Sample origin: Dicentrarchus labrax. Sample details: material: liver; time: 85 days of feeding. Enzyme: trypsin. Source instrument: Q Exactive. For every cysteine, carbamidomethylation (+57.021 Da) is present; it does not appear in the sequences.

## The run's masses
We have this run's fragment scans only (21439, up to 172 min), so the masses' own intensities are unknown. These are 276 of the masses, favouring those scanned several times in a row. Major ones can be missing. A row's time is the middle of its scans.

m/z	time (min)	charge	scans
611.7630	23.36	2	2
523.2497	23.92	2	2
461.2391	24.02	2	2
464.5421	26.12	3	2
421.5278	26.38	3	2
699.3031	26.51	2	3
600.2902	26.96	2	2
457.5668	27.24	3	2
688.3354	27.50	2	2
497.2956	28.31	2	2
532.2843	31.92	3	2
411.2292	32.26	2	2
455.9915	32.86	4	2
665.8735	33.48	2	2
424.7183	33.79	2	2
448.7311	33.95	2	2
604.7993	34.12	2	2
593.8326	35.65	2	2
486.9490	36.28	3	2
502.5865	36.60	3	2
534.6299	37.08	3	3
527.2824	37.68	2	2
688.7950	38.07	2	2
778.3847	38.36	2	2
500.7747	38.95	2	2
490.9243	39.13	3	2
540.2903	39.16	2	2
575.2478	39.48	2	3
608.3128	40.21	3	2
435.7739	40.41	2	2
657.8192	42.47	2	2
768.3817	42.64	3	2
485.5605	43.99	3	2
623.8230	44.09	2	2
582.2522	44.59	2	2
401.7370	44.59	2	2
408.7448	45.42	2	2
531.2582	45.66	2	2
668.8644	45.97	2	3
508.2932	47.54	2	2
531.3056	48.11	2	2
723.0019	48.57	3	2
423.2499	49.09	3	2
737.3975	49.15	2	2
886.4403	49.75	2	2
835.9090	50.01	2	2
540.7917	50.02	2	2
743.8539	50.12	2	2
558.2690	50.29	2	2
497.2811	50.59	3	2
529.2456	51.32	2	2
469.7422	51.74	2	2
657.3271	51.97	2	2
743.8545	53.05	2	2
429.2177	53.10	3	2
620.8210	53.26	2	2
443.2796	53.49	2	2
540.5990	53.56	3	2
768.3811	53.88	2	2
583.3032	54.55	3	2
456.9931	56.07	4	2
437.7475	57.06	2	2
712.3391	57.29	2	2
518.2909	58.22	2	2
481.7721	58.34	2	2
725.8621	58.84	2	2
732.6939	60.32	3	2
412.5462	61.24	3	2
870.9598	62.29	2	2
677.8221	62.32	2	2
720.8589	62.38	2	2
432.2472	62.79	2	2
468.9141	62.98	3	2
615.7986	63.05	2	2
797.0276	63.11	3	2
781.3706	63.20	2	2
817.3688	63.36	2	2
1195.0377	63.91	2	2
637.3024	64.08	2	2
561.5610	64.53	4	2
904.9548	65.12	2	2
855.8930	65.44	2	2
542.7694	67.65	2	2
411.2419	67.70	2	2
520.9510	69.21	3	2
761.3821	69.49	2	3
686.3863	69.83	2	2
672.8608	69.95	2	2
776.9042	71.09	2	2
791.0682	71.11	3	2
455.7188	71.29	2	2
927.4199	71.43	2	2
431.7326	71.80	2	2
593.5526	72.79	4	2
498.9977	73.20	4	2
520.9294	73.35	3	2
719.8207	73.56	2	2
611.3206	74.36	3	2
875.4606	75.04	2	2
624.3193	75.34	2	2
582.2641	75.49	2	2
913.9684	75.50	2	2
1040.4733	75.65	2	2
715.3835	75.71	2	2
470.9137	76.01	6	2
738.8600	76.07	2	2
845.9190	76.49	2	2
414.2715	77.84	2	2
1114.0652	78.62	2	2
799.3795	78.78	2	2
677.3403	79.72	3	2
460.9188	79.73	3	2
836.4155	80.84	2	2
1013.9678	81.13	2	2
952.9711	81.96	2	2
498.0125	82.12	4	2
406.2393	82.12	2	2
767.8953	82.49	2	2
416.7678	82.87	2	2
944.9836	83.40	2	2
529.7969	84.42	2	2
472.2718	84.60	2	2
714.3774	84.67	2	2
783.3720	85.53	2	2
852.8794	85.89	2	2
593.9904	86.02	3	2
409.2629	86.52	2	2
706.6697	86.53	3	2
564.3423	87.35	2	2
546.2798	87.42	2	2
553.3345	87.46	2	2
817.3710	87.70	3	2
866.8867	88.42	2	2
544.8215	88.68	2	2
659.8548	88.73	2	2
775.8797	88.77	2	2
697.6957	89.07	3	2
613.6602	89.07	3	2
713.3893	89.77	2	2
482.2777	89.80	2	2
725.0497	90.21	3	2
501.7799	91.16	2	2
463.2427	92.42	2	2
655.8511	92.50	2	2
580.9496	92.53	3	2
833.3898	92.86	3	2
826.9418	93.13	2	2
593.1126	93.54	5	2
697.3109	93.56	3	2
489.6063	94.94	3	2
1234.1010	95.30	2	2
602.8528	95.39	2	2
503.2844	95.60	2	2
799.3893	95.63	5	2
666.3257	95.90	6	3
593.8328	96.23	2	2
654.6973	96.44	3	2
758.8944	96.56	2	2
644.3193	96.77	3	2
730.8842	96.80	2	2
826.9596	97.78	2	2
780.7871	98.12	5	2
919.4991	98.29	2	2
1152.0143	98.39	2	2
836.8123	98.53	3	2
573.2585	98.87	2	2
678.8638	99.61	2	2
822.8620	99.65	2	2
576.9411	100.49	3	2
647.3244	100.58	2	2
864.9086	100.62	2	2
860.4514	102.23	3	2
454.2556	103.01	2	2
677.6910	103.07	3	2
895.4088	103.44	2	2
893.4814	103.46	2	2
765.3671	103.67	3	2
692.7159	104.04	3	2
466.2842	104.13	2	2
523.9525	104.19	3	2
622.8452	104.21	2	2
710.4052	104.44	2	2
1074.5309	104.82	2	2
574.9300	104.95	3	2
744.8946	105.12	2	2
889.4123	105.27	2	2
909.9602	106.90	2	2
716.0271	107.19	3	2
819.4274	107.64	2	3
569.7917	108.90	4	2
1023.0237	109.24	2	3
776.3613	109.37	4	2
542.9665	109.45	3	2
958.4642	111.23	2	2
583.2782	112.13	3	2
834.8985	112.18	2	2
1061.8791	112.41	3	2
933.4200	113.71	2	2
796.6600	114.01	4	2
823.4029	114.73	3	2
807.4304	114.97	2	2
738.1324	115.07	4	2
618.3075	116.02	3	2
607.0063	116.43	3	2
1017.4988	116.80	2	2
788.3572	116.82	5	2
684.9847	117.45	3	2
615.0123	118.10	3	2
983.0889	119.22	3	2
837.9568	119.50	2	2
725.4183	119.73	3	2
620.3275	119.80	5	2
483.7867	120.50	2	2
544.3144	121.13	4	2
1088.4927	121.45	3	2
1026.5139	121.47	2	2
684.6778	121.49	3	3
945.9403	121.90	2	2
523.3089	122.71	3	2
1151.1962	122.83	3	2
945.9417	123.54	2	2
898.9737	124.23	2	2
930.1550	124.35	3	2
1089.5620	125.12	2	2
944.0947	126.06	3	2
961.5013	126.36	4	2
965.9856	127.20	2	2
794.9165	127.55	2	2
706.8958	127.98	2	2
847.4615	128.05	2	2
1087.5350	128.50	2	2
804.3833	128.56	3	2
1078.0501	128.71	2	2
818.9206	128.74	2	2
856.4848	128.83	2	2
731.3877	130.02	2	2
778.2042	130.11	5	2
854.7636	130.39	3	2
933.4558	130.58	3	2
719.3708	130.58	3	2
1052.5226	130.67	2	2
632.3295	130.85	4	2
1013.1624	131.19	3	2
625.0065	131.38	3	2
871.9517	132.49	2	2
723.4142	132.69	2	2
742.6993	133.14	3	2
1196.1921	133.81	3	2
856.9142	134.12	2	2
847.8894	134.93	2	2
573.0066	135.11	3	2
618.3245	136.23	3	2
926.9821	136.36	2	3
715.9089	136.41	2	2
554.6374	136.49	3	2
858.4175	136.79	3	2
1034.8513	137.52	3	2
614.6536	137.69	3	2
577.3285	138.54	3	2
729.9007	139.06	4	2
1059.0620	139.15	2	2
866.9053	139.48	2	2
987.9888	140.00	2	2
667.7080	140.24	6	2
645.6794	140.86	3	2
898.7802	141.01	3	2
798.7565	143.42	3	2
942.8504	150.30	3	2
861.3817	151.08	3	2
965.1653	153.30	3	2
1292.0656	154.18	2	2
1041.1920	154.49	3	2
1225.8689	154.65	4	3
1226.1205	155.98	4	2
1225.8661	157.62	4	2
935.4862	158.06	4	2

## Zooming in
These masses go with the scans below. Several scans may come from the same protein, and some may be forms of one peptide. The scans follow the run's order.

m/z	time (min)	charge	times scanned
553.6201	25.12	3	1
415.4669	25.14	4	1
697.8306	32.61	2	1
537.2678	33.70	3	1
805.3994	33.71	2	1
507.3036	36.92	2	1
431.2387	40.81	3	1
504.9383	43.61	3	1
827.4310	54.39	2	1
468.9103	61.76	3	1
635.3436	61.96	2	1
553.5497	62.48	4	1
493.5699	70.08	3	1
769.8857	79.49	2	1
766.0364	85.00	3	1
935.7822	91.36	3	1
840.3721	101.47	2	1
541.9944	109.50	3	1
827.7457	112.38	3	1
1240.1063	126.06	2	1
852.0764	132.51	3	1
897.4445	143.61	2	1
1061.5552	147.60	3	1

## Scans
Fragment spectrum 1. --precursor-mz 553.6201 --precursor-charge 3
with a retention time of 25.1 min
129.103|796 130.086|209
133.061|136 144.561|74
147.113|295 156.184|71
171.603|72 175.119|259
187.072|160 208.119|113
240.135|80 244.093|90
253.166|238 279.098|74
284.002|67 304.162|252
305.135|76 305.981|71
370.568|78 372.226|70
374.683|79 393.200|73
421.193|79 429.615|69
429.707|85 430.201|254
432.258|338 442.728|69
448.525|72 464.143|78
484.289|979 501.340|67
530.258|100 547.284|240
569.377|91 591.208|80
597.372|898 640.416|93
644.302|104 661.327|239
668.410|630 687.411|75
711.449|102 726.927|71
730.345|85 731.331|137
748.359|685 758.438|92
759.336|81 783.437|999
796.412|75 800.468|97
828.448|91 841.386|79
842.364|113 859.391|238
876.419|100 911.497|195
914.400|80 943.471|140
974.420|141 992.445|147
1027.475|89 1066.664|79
Best hit: IRVDIADQSNDKER (99%)
From: Eukaryotic translation initiation factor 4B (EIF4BB, E6ZFG9)
Identified fragments: b(7) 783.437; b(4) 484.289; b(5) 597.372; y(6) 748.359; b(6) 668.410; y(3) 432.258; y(1) 175.119; y(7)-NH3 2+ 430.201; y(2) 304.162; y(4) 547.284; y(5) 661.327; b(2)-NH3 253.166; y(7)-NH3 859.391; b(8) 911.497; internal-AD 187.072; y(8)-NH3 974.420; y(6)-NH3 731.331; y(3)-NH3 2+ 208.119; y(5)-NH3 644.302; y(7) 876.419; y(4)-NH3 530.258; a(6) 640.416; a(5) 569.377; internal-DQ 244.093; y(6)-H2O 730.345; y(7)-H2O 2+ 429.707; y(6) 2+ 374.683

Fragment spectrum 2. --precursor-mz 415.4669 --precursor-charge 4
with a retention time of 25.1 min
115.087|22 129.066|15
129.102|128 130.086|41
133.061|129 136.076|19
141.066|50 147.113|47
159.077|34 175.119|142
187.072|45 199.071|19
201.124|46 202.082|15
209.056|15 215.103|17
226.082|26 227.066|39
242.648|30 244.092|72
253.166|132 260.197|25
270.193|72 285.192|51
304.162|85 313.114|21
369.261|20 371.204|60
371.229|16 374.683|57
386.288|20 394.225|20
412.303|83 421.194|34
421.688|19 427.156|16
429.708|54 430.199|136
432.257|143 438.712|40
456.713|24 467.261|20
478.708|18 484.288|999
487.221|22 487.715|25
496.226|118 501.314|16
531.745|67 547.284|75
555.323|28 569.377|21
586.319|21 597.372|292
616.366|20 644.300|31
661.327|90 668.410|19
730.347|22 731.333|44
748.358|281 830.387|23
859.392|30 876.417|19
Same neutral mass as scan 1, at another charge and at about the same time. The peaks in common include that scan's y(1), y(2), y(3), y(4), y(5), y(6), y(6) 2+ and y(7).
Best hit: IRVDIADQSNDKER (99%)
From: Eukaryotic translation initiation factor 4B (EIF4BB, E6ZFG9)
Identified fragments: b(4) 484.288; b(5) 597.372; y(6) 748.358; y(3) 432.257; y(1) 175.119; y(7)-NH3 2+ 430.199; b(2)-NH3 253.166; y(8) 2+ 496.226; y(5) 661.327; y(2) 304.162; y(4) 547.284; b(2) 270.193; internal-DQ 244.092; y(9) 2+ 531.745; internal-RVD 371.204; y(6) 2+ 374.683; y(7)-H2O 2+ 429.708; internal-AD 187.072; y(6)-NH3 731.333; y(7) 2+ 438.712; internal-AD-CO 159.077; y(5)-NH3 644.300; y(7)-NH3 859.392; b(4) 2+ 242.648; y(8)-NH3 2+ 487.715; y(6)-H2O 730.347; y(8)-H2O 2+ 487.221; a(5) 569.377; b(4)-NH3 467.261; b(3) 369.261; y(7) 876.417; b(6) 668.410; internal-VD 215.103; internal-SN 202.082

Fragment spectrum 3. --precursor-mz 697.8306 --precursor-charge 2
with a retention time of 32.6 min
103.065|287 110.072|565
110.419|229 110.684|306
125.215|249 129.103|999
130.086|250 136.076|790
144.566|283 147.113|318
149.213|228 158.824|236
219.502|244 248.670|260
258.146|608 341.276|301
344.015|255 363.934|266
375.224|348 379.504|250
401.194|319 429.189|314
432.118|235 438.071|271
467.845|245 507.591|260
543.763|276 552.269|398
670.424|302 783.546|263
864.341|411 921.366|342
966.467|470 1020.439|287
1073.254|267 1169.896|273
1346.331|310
Best hit: GAYHCQFGVVEK (99%)
From: Complement C4B (Chido/Rodgers blood group) (LOC127366977, A0A8C4ES51)
Identified fragments: y(1)-H2O 129.103; Imm-Y 136.076; y(2)-H2O 258.146; Imm-H 110.072; y(8) 966.467; b(7) 864.341; y(9) 2+ 552.269; y(3) 375.224; b(8) 921.366; a(4) 401.194; y(1) 147.113; b(4) 429.189; b(9) 1020.439; y(1)-NH3 130.086

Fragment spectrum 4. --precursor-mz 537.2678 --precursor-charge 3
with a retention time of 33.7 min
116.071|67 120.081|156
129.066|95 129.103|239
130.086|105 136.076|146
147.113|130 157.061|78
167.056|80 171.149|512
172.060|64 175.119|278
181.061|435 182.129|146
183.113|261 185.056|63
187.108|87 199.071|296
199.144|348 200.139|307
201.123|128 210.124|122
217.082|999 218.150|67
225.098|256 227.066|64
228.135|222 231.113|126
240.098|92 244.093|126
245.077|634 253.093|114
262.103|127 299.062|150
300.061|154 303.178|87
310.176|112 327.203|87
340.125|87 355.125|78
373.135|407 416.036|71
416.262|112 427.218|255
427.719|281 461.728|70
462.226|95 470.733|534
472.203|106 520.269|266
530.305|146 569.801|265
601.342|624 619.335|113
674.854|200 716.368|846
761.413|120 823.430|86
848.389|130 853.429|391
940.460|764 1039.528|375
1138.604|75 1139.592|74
Best hit: DEQVVVSHDANLQR (99%)
From: Glycerophosphodiester phosphodiesterase domain containing 1 (gdpd1, A0A8C4E752)
Identified fragments: a(2) 217.082; y(6) 716.368; y(8) 940.460; b(2) 245.077; y(5) 601.342; y(8) 2+ 470.733; internal-VV-CO 171.149; b(3) 373.135; y(7) 853.429; y(9) 1039.528; internal-VV 199.144; internal-QV-CO 200.139; y(1) 175.119; y(9) 2+ 520.269; y(10) 2+ 569.801; internal-SH 225.098; y(7) 2+ 427.218; internal-QV 228.135; y(12)-NH3 2+ 674.854; y(4) 530.305; internal-HD 253.093; y(11) 2+ 619.335; y(3) 416.262; b(4) 472.203; internal-QVV 327.203; internal-SHD 340.125; y(2) 303.178; internal-VS 187.108; b(3)-H2O 355.125; y(10) 1138.604; y(8)-H2O 2+ 461.728; b(2)-H2O 227.066

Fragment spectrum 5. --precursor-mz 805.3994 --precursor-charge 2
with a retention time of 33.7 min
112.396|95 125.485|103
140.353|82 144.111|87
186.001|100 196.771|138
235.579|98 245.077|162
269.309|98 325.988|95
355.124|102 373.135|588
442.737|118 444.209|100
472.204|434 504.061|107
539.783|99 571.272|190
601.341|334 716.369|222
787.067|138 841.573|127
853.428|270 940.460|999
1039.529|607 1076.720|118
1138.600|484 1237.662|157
Same neutral mass as scan 4, in a different charge state and at about the same time. Shared peaks include that scan's b(3), b(4), y(5), y(6), y(7), y(8), y(9) and y(10).
Best hit: DEQVVVSHDANLQR (99%)
From: Glycerophosphodiester phosphodiesterase domain containing 1 (gdpd1, A0A8C4E752)
Identified fragments: y(8) 940.460; y(9) 1039.529; b(3) 373.135; y(10) 1138.600; b(4) 472.204; y(5) 601.341; y(7) 853.428; y(6) 716.369; b(5) 571.272; b(2) 245.077; y(11) 1237.662; b(3)-H2O 355.124; a(4) 444.209

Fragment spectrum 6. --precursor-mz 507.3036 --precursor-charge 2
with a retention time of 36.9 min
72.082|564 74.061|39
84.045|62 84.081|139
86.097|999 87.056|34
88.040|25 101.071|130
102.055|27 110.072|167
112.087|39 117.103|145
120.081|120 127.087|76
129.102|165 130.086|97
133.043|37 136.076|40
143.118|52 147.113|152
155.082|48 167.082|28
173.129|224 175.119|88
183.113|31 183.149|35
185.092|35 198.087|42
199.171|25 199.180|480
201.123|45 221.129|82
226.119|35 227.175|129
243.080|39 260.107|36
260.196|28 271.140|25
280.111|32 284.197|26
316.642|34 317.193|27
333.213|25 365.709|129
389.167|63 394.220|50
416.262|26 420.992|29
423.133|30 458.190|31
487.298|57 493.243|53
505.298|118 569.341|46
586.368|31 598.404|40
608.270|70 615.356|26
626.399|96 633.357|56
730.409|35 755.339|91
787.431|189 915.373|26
Best hit: unassigned

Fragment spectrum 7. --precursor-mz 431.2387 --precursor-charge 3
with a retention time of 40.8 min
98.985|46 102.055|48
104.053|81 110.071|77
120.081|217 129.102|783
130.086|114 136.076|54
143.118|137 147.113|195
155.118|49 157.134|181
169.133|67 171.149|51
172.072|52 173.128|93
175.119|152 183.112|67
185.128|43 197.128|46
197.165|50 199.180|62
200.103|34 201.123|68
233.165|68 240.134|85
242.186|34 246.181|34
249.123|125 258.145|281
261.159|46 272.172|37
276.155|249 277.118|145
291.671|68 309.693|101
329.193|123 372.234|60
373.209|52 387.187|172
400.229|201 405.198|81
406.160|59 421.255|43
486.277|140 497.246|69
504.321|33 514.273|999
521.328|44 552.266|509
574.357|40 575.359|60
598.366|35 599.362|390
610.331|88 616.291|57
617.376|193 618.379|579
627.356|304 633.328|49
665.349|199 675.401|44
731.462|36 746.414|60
Best hit: RATANIIFEEK (99%)
From: Receptor expression-enhancing protein (reep5, A0A8C4NXY8)
Identified fragments: b(5) 514.273; y(1)-H2O 129.102; y(4) 552.266; a(6) 599.362; b(6) 627.356; y(2)-H2O 258.145; y(2) 276.155; Imm-F 120.081; b(4) 400.229; y(5) 665.349; y(1) 147.113; y(3)-H2O 387.187; internal-FE 277.118; a(5) 486.277; internal-FE-CO 249.123; b(3) 329.193; y(1)-NH3 130.086; b(6)-NH3 610.331; y(3) 405.198; b(5)-NH3 497.246; internal-IF-CO 233.165; a(4) 372.234; internal-FEE 406.160; Imm-E 102.055; internal-IF 261.159

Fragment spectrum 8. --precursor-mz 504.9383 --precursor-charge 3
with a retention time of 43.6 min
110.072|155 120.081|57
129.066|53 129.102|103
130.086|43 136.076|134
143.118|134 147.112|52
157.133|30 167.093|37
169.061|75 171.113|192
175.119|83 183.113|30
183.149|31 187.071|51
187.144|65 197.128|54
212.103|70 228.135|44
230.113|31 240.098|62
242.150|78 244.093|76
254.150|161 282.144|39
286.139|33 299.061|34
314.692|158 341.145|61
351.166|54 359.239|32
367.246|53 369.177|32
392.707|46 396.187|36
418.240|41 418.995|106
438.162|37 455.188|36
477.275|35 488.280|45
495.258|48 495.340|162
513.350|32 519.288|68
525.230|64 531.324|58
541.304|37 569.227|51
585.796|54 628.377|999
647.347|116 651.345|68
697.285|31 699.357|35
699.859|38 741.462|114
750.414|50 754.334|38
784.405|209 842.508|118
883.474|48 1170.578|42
Best hit: EGINEQTIPLRKD (99%)
From: Proteasome subunit beta (psmb1, A0A8C4E9X1)
Identified fragments: y(5) 628.377; internal-PLRK 495.340; y(5) 2+ 314.692; y(7) 842.508; y(6) 741.462; b(2)-H2O 169.061; b(5)-H2O 525.230; y(4) 531.324; internal-PLR 367.246; b(2) 187.071; y(3) 418.240; b(3)-H2O 282.144; b(7)-H2O 754.334; y(9)-H2O 2+ 541.304; b(4)-H2O 396.187; y(8)-NH3 2+ 477.275

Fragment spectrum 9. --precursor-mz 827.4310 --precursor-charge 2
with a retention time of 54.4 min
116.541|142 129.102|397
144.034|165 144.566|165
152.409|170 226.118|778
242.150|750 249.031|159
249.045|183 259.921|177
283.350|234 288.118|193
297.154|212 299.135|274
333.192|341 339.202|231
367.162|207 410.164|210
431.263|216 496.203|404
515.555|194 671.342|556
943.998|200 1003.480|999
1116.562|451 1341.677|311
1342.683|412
Best hit: ALGAPQIGGGASQDGGGIK (90%)
From: RNA helicase (A0A8C4E7A0)
Identified fragments: y(12) 1003.480; internal-GAP 226.118; b(3) 242.150; y(15) 2+ 671.342; y(13) 1116.562; y(15) M+1 1342.683; y(1)-H2O 129.102; y(15) 1341.677; internal-PQI 339.202; y(5) 431.263; internal-APQ 297.154

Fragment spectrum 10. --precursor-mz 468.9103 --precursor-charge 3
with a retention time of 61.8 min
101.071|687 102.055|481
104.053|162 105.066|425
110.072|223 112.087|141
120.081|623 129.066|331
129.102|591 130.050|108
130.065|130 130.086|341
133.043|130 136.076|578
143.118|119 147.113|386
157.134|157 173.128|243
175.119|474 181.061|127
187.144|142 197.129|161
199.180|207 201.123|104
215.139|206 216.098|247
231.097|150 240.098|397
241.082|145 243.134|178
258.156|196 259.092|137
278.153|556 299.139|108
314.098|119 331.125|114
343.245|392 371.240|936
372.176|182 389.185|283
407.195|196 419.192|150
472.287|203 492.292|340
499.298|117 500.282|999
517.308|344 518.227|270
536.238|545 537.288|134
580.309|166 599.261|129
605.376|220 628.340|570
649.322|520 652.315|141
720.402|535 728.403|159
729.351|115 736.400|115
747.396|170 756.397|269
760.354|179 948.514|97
Best hit: RTLEQQLEEMK (99%)
From: Myosin-10 (LOC127356306, A0A8C4I0B1)
Identified fragments: b(4) 500.282; b(3) 371.240; Imm-Q 101.071; y(1)-H2O 129.102; b(5) 628.340; y(2) 278.153; y(4) 536.238; y(5) 649.322; Imm-E 102.055; a(3) 343.245; y(1) 147.113; y(1)-NH3 130.086; y(3)-H2O 389.185; y(4)-H2O 518.227; b(6) 756.397; a(4) 472.287; y(3) 407.195; b(2) 258.156; internal-LEE 372.176; y(6)-NH3 760.354; Imm-M 104.053; a(6) 728.403; Imm-R-NH3 112.087
Probable co-eluting peptide: SQDLGFIR, charge 2, m/z 468.25; its peaks: y(1) 175.119; b(2) 216.098; b(3) 331.125; y(4) 492.292; y(5) 605.376; y(6) 720.402

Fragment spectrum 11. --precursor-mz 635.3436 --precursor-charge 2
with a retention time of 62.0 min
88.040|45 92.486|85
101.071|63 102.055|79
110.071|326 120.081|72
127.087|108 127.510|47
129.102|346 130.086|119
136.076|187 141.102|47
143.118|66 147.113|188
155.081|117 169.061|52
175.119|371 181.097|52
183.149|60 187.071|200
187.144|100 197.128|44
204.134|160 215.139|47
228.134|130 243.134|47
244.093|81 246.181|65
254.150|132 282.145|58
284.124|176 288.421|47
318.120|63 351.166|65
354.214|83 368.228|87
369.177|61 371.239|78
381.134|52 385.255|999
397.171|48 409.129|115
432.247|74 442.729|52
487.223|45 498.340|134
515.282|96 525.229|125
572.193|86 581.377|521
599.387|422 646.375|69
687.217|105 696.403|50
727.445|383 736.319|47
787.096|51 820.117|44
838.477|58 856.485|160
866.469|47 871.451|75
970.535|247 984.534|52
Relative to scan 8, this peptide measures about 243.12 Da lighter. The peaks in common include scan 8's b(2). Moved by the same mass: scan 8's y(3) to 175.119 (y(1) here), y(5) to 385.255 (y(3) here), y(6) to 498.340 (y(4) here), y(7) to 599.387 (y(5) here).
Best hit: EGINEQTIPLR (99%)
From: Proteasome subunit beta (psmb1, A0A8C4E9X1)
Identified fragments: y(3) 385.255; y(5)-H2O 581.377; y(5) 599.387; y(6) 727.445; y(1) 175.119; y(8) 970.535; b(2) 187.071; y(7) 856.485; y(4) 498.340; internal-IN 228.134; b(5)-H2O 525.229; internal-TI-CO 187.144; y(3)-NH3 368.228; internal-NE 244.093; a(1) 102.055; Imm-Q 101.071; y(7)-H2O 838.477; b(3)-H2O 282.145; b(2)-H2O 169.061; b(4)-NH3 397.171; internal-TI 215.139; internal-TI-H2O 197.128

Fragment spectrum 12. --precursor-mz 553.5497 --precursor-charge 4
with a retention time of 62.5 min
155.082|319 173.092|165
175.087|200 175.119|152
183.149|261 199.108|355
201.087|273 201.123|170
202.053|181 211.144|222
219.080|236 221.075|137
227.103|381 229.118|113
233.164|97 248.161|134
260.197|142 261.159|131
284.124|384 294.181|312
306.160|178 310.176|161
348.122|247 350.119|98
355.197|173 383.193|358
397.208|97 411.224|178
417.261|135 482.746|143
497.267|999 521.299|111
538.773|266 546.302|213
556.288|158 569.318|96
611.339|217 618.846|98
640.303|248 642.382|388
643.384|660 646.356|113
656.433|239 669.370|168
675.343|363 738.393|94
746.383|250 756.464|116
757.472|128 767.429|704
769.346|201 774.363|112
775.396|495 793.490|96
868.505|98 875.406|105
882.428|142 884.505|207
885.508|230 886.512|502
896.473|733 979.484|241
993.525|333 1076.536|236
Best hit: RFLEEATQVSQEHPVVITK (90%)
From: Carbamoyl-phosphate synthase [ammonia], mitochondrial (cps1, A0A8C4GJF9)
Identified fragments: b(5) 675.343; b(6) 746.383; y(6) 656.433; b(4) 546.302; b(3) 417.261; y(2) 248.161; y(11) 2+ 618.846; y(10) 2+ 569.318; y(7) 793.490

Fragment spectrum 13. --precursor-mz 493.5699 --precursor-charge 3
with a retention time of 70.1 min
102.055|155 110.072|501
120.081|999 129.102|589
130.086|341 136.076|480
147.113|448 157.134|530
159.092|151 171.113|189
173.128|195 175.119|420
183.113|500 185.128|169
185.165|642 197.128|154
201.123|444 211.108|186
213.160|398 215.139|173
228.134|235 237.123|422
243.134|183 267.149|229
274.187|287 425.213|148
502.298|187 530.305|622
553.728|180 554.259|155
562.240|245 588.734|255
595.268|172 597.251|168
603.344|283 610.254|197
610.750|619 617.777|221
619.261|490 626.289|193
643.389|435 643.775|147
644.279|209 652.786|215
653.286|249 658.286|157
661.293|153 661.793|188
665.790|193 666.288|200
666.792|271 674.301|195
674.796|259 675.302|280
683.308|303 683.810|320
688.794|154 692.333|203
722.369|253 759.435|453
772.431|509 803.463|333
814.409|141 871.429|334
Best hit: not identified

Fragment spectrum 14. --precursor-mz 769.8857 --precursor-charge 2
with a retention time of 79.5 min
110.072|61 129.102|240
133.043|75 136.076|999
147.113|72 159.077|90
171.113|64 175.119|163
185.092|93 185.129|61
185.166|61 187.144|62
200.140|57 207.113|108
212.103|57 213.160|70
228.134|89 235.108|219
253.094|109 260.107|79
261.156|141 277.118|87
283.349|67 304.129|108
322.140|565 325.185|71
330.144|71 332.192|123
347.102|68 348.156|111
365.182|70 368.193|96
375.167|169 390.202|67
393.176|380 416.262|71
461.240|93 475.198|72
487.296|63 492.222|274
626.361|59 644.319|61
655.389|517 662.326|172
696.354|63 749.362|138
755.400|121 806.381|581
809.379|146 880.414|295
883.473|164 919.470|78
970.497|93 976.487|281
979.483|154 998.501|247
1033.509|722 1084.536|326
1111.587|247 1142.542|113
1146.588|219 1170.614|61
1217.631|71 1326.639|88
Best hit: SAYALGGLGSGLCANK (99%)
From: Carbamoyl-phosphate synthase [ammonia], mitochondrial (cps1, A0A8C4GJF9)
Identified fragments: Imm-Y 136.076; y(11) 1033.509; y(8) 806.381; b(3) 322.140; b(4) 393.176; y(10) 976.487; y(4) 492.222; y(1)-H2O 129.102; internal-AY 235.108; y(12) 1146.588; y(6) 662.326; b(4)-H2O 375.167; y(2) 261.156; y(7) 749.362; y(3) 332.192; b(3)-H2O 304.129; internal-AY-CO 207.113; b(2) 159.077; internal-LGG 228.134; y(9) 919.470; Imm-C(cam) 133.043; y(4)-NH3 475.198; y(1) 147.113; y(13) 1217.631; a(4) 365.182; internal-LG 171.113; internal-AL 185.129
Probable co-eluting peptide: ITPSYVAFTAEGER, charge 2, m/z 770.89; its peaks: y(1) 175.119; y(7) 809.379; y(8) 880.414; y(9) 979.483; y(10) 1142.542; y(12) 1326.639

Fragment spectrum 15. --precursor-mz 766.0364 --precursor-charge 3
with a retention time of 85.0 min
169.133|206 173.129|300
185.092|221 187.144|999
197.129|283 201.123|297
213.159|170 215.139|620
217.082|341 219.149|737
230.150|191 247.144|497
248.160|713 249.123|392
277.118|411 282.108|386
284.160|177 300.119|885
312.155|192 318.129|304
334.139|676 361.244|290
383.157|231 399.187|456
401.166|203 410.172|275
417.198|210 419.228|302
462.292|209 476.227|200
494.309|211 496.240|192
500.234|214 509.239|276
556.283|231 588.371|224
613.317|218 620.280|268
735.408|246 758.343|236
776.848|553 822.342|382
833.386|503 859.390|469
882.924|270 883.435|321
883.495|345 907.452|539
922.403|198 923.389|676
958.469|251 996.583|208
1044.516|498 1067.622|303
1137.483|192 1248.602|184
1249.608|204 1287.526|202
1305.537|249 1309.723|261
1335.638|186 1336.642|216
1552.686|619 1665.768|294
Best hit: LTDTTVIGCSGFHGDCLTLTK (99%)
From: Proteasome subunit beta (psmb1, A0A8C4E9X1)
Identified fragments: a(2) 187.144; internal-TDT-H2O 300.119; y(2) 248.160; b(2) 215.139; y(14) 1552.686; y(14) 2+ 776.848; y(8) 907.452; y(15) 2+ 833.386; y(9) 1044.516; internal-TDT 318.129; y(15) 1665.768; y(3) 361.244; b(2)-H2O 197.129; y(16) 2+ 882.924; y(6) 735.408; b(6)-H2O 613.317; y(12) M+1 1336.642; internal-DTTV 417.198; y(4) 462.292; y(11) M+1 1249.608; b(3)-H2O 312.155; y(2)-H2O 230.150; y(12) 1335.638; y(11) 1248.602

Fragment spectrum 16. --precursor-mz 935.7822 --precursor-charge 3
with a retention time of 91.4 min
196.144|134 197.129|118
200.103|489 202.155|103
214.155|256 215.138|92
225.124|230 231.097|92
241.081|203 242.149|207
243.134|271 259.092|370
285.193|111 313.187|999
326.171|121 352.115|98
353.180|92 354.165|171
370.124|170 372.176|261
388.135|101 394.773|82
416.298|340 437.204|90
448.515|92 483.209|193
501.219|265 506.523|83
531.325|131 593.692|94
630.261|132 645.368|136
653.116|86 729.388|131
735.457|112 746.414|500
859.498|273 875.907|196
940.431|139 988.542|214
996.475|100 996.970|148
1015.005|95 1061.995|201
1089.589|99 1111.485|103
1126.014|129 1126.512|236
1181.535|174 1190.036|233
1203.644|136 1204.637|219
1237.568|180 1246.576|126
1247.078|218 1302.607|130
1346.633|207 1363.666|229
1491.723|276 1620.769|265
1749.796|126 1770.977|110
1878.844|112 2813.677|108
Best hit: IAQLEEELEEEQCNTELTNDRLK selected as M+1 (90%)
From: Myosin-9 (LOC127357124, A0A8C4IEF8)
Identified fragments: b(3) 313.187; y(6) 746.414; internal-AQ 200.103; internal-EE 259.092; y(3) 416.298; y(12) 1491.723; y(7) 859.498; internal-LE 243.134; internal-LEEE 501.219; y(13) 1620.769; internal-LEE 372.176; internal-QL-CO 214.155; y(19) 2+ 1190.036; internal-LE-H2O 225.124; y(11) 1363.666; y(10) M+1 1204.637; y(20) 2+ M+1 1247.078; y(8) 988.542; y(11)-NH3 1346.633; internal-QL 242.149; internal-EE-H2O 241.081; y(20)-H2O 2+ 1237.568; internal-LEE-H2O 354.165; internal-EEE-H2O 370.124; y(16) 2+ M+1 996.970; y(5) 645.368; y(10) 1203.644; y(4) 531.325; y(6)-NH3 729.388; y(20) 2+ 1246.576; y(14) 1749.796; internal-LT-H2O 197.129; y(15) 1878.844; a(3) 285.193; internal-EEE 388.135; y(16) 2+ 996.475; y(9) 1089.589; internal-LT 215.138; internal-TE 231.097

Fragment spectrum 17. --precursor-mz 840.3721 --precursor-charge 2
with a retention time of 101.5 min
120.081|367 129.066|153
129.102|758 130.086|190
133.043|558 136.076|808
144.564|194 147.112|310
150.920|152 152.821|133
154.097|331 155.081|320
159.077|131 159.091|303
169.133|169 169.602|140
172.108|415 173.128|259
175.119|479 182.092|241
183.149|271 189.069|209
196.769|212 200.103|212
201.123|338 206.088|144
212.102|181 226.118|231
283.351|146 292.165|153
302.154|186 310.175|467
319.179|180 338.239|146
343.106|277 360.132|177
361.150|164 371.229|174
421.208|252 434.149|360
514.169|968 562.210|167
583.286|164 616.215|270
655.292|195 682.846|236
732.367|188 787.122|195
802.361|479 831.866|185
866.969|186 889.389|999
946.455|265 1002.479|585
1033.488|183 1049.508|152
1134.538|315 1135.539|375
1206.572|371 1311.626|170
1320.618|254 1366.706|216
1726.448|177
Best hit: QACNGFLSFTDEYK (99%)
From: Complement C4B (Chido/Rodgers blood group) (LOC127366977, A0A8C4ES51)
Identified fragments: y(7) 889.389; b(5)-NH3 514.169; Imm-Y 136.076; y(1)-H2O 129.102; y(8) 1002.479; Imm-C(cam) 133.043; y(6) 802.361; y(2) 310.175; a(2) 172.108; y(10) 1206.572; Imm-F 120.081; internal-LS 201.123; y(1) 147.112; b(3)-NH3 343.106; internal-LS-CO 173.128; y(11) 1320.618; y(3)-H2O 421.208; b(2)-H2O 182.092; b(2) 200.103; y(5) 655.292; y(1)-NH3 130.086; prec-NH3 2+ 831.866; b(3) 360.132; y(2)-H2O 292.165

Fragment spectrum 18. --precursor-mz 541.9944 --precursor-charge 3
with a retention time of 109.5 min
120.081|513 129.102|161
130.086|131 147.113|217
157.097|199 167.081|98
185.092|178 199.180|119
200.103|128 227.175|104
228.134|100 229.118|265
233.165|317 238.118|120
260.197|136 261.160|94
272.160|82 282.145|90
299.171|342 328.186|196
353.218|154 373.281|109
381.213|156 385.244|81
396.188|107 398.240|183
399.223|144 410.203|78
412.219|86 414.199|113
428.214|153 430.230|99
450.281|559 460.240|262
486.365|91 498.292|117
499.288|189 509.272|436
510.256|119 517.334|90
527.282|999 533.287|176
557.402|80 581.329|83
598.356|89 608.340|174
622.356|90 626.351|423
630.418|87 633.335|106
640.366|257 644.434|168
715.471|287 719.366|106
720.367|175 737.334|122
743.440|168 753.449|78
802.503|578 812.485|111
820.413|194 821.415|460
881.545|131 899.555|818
Best hit: QAVVEVVPSASALIIK (99%)
From: Large ribosomal subunit protein uL11 (rpl12, A0A8C4I484)
Identified fragments: b(5) 527.282; y(9) 899.555; y(8) 802.503; y(9) 2+ 450.281; b(5)-H2O 509.272; b(6) 626.351; b(3) 299.171; y(7) 715.471; internal-VE 229.118; y(1) 147.113; internal-PS-CO 157.097; internal-VVE 328.186; a(5) 499.288; b(4) 398.240; internal-PS 185.092; b(6)-H2O 608.340; y(6) 644.434; y(1)-H2O 129.102; b(4)-NH3 381.213; internal-AVVE 399.223; y(2) 260.197; y(9)-H2O 881.545; y(1)-NH3 130.086; b(2) 200.103; internal-LI-CO 199.180; b(5)-NH3 510.256; internal-PSASA 414.199; prec 2+ 812.485; y(3) 373.281; internal-LI 227.175; internal-PS-H2O 167.081; y(4) 486.365; b(3)-NH3 282.145; a(6) 598.356; internal-SAL 272.160; internal-SALI 385.244; y(5) 557.402

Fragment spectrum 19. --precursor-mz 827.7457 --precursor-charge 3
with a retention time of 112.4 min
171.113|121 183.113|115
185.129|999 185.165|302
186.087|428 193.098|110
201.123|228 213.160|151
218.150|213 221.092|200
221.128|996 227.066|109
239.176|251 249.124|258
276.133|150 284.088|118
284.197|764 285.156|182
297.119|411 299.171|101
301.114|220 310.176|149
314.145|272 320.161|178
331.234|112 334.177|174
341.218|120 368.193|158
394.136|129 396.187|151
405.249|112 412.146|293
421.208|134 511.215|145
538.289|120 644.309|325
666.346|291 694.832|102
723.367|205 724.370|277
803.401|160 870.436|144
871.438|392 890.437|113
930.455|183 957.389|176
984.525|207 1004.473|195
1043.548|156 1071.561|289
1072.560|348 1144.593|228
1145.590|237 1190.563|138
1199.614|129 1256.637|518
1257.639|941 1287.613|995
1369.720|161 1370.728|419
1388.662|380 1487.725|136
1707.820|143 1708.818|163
Best hit: TFQGQVLGYVTPWNSHGYDIAK (99%)
From: Chitinase domain-containing protein 1 (chid1, A0A8C4EY49)
Identified fragments: a(2) 221.128; y(11) 1287.613; y(12) 1388.662; y(11) 2+ 644.309; y(6) 666.346; internal-QGQ 314.145; b(2) 249.124; y(2)-NH3 201.123; y(2) 218.150; y(9) 1004.473; internal-GQV 285.156; internal-GYV 320.161; internal-LGY 334.177; y(15) M+1 1708.818; y(7) 803.401; y(15) 1707.820; y(10) 1190.563; y(13) 1487.725; internal-GYVT 421.208; internal-QVL 341.218; y(8) 890.437; y(3) 331.234; y(12) 2+ 694.832
Probable co-eluting peptide: IAVIGQSLFGQEVYK, charge 2, m/z 826.46; its peaks: b(2) 185.129; b(3) 284.197; y(2) 310.176; y(4) 538.289; y(6) 723.367; y(7) 870.436

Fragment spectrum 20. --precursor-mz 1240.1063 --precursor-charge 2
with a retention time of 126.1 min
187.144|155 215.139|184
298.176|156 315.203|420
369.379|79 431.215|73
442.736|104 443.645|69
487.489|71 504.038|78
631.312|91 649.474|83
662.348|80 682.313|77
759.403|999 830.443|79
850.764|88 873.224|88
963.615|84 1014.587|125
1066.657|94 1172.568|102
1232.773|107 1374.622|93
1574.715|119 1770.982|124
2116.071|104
Best hit: TLTLTDFLAEDSGGNNAPPSYPAK (90%)
From: Eukaryotic translation initiation factor 4B (EIF4BB, E6ZFG9)
Identified fragments: y(7) 759.403; y(3) 315.203; b(2) 215.139; b(3)-H2O 298.176; a(2) 187.144; y(16) 1574.715; y(12) 1172.568; y(14) 1374.622; y(6) 662.348; y(8) 830.443; internal-TLTD 431.215

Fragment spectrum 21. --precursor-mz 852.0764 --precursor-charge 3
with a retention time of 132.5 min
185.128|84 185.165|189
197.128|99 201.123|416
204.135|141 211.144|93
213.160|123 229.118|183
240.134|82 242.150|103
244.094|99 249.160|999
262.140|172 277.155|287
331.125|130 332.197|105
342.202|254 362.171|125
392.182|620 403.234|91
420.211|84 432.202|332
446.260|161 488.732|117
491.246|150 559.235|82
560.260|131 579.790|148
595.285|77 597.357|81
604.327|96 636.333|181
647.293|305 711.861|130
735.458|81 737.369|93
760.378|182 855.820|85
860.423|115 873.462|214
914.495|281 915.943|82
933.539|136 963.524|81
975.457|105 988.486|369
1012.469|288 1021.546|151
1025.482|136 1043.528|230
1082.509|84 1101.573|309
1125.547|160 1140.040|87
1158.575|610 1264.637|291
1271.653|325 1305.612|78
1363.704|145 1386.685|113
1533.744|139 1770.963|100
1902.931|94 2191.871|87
Best hit: YLDLSDQWFDLPAGTRDDALDK (90%)
From: Complement C4B (Chido/Rodgers blood group) (LOC127366977, A0A8C4ES51)
Identified fragments: a(2) 249.160; b(3) 392.182; y(11) 1158.575; y(12) 1271.653; b(2) 277.155; internal-LDL 342.202; y(12) 2+ 636.333; y(2) 262.140; y(4) 446.260; y(11) 2+ 579.790; y(14) 1533.744; y(18) 2+ 1025.482; internal-SDQ 331.125; y(15) 2+ 860.423; y(13) 1386.685; y(16)-NH3 2+ 915.943

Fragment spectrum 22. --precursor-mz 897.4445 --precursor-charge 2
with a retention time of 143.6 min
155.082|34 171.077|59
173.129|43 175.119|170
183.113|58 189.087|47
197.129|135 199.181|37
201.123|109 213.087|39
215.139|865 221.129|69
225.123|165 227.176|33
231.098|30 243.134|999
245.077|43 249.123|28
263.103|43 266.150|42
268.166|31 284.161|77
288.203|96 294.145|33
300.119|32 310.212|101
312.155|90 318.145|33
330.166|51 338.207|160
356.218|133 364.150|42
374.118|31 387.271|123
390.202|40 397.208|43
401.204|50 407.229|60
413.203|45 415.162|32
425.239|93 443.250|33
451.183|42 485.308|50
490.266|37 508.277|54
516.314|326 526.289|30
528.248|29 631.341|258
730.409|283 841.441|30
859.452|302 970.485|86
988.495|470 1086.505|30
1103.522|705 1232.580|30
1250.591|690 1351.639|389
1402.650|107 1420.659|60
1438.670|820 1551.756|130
Best hit: ELISTFDEEVDEVLR (99%)
From: malate synthase (A0A8C4DS55)
Identified fragments: b(2) 243.134; a(2) 215.139; y(12) 1438.670; y(9) 1103.522; y(10) 1250.591; y(8) 988.495; y(11) 1351.639; y(4) 516.314; y(7) 859.452; y(6) 730.409; y(5) 631.341; y(1) 175.119; b(2)-H2O 225.123; b(3)-H2O 338.207; b(3) 356.218; y(13) 1551.756; y(3) 387.271; internal-IS 201.123; y(2) 288.203; b(4)-H2O 425.239; y(8)-H2O 970.485; internal-TF-CO 221.129; y(12)-H2O 1420.659; internal-ST-H2O 171.077; internal-IS-H2O 183.113; internal-ST 189.087; internal-FD 263.103; internal-IS-CO 173.129; internal-DE 245.077; internal-STFD 451.183; internal-TFD 364.150; internal-LI-CO 199.181; internal-LI 227.176; b(4) 443.250; internal-DEE 374.118; y(9)-NH3 1086.505; y(10)-H2O 1232.580; b(5)-H2O 526.289; y(7)-H2O 841.441; internal-TF 249.123

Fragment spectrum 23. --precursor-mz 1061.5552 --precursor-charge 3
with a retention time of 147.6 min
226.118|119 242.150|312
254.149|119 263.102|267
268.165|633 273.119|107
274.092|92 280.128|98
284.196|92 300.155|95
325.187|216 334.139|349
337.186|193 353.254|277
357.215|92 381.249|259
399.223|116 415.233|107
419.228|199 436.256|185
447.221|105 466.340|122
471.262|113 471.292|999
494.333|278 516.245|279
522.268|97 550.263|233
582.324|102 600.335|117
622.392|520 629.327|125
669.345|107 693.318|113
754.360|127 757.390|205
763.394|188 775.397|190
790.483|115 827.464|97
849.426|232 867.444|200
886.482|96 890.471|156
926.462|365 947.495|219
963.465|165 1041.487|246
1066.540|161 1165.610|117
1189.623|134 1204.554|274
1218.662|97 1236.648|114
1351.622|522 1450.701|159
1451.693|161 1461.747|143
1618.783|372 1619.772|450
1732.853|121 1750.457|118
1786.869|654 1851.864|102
Best hit: FDAIQTVPIGLLQPAPAVFYDYYEPNIK (99%)
From: Complement C4B (Chido/Rodgers blood group) (LOC127366977, A0A8C4ES51)
Identified fragments: y(4) 471.292; y(15) 1786.869; internal-PIG 268.165; y(10) 1351.622; internal-PIGLLQ 622.392; y(13) M+1 1619.772; y(13) 1618.783; y(7) 926.462; b(3) 334.139; internal-PIGLL 494.333; y(9) 1204.554; b(2) 263.102; internal-PIGL 381.249; y(8) 1041.487; internal-PNI 325.187; b(7)-H2O 757.390; a(4) 419.228; internal-PAPA 337.186; b(7) 775.397; y(6) 763.394; internal-PAPAV 436.256; y(11) M+1 1451.693; y(11) 1450.701; y(5) 600.335; internal-PAVF 415.233; b(4) 447.221; y(5)-H2O 582.324; internal-DAI 300.155; internal-IGL 284.196; y(3)-NH3 357.215

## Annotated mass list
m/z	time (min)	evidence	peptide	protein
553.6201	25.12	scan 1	IRVDIADQSNDKER	EIF4BB
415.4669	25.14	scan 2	IRVDIADQSNDKER	EIF4BB
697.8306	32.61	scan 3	GAYHCQFGVVEK	Complement C4B (Chido/Rodgers blood group) (A0A8C4ES51)
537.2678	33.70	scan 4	DEQVVVSHDANLQR	gdpd1
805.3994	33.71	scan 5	DEQVVVSHDANLQR	gdpd1
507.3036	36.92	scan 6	unknown	-
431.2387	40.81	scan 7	RATANIIFEEK	reep5
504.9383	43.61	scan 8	EGINEQTIPLRKD	psmb1
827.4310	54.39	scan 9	ALGAPQIGGGASQDGGGIK	RNA helicase (A0A8C4E7A0)
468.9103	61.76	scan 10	RTLEQQLEEMK	Myosin-10 (A0A8C4I0B1)
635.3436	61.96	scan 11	EGINEQTIPLR	psmb1
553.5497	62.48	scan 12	RFLEEATQVSQEHPVVITK	cps1
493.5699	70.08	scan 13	unknown	-
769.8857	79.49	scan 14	SAYALGGLGSGLCANK	cps1
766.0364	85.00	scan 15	LTDTTVIGCSGFHGDCLTLTK	psmb1
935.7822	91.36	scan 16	IAQLEEELEEEQCNTELTNDRLK selected as M+1	Myosin-9 (A0A8C4IEF8)
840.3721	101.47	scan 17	QACNGFLSFTDEYK	Complement C4B (Chido/Rodgers blood group) (A0A8C4ES51)
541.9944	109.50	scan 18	QAVVEVVPSASALIIK	rpl12
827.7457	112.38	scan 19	TFQGQVLGYVTPWNSHGYDIAK	chid1
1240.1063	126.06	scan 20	TLTLTDFLAEDSGGNNAPPSYPAK	EIF4BB
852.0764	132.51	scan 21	YLDLSDQWFDLPAGTRDDALDK	Complement C4B (Chido/Rodgers blood group) (A0A8C4ES51)
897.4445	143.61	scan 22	ELISTFDEEVDEVLR	malate synthase (A0A8C4DS55)
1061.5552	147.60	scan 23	FDAIQTVPIGLLQPAPAVFYDYYEPNIK	Complement C4B (Chido/Rodgers blood group) (A0A8C4ES51)

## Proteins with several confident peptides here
- Scans 1, 2 and 20: 2 peptides of Eukaryotic translation initiation factor 4B (EIF4BB, E6ZFG9). These scans cover residues 27-50 and 179-192 of its 637 residues.
- Scans 3, 17, 21 and 23: 4 peptides of Complement C4B (Chido/Rodgers blood group) (LOC127366977, A0A8C4ES51). These scans cover residues 267-278, 1012-1033, 1501-1528 and 1689-1702 of its 1708 residues.
- Scans 8, 11 and 15: 3 peptides of Proteasome subunit beta (psmb1, A0A8C4E9X1). These scans cover residues 71-91 and 226-238 of its 238 residues.
- Scans 12 and 14: 2 peptides of Carbamoyl-phosphate synthase [ammonia], mitochondrial (cps1, A0A8C4GJF9). These scans cover residues 613-628 and 1171-1189 of its 1526 residues.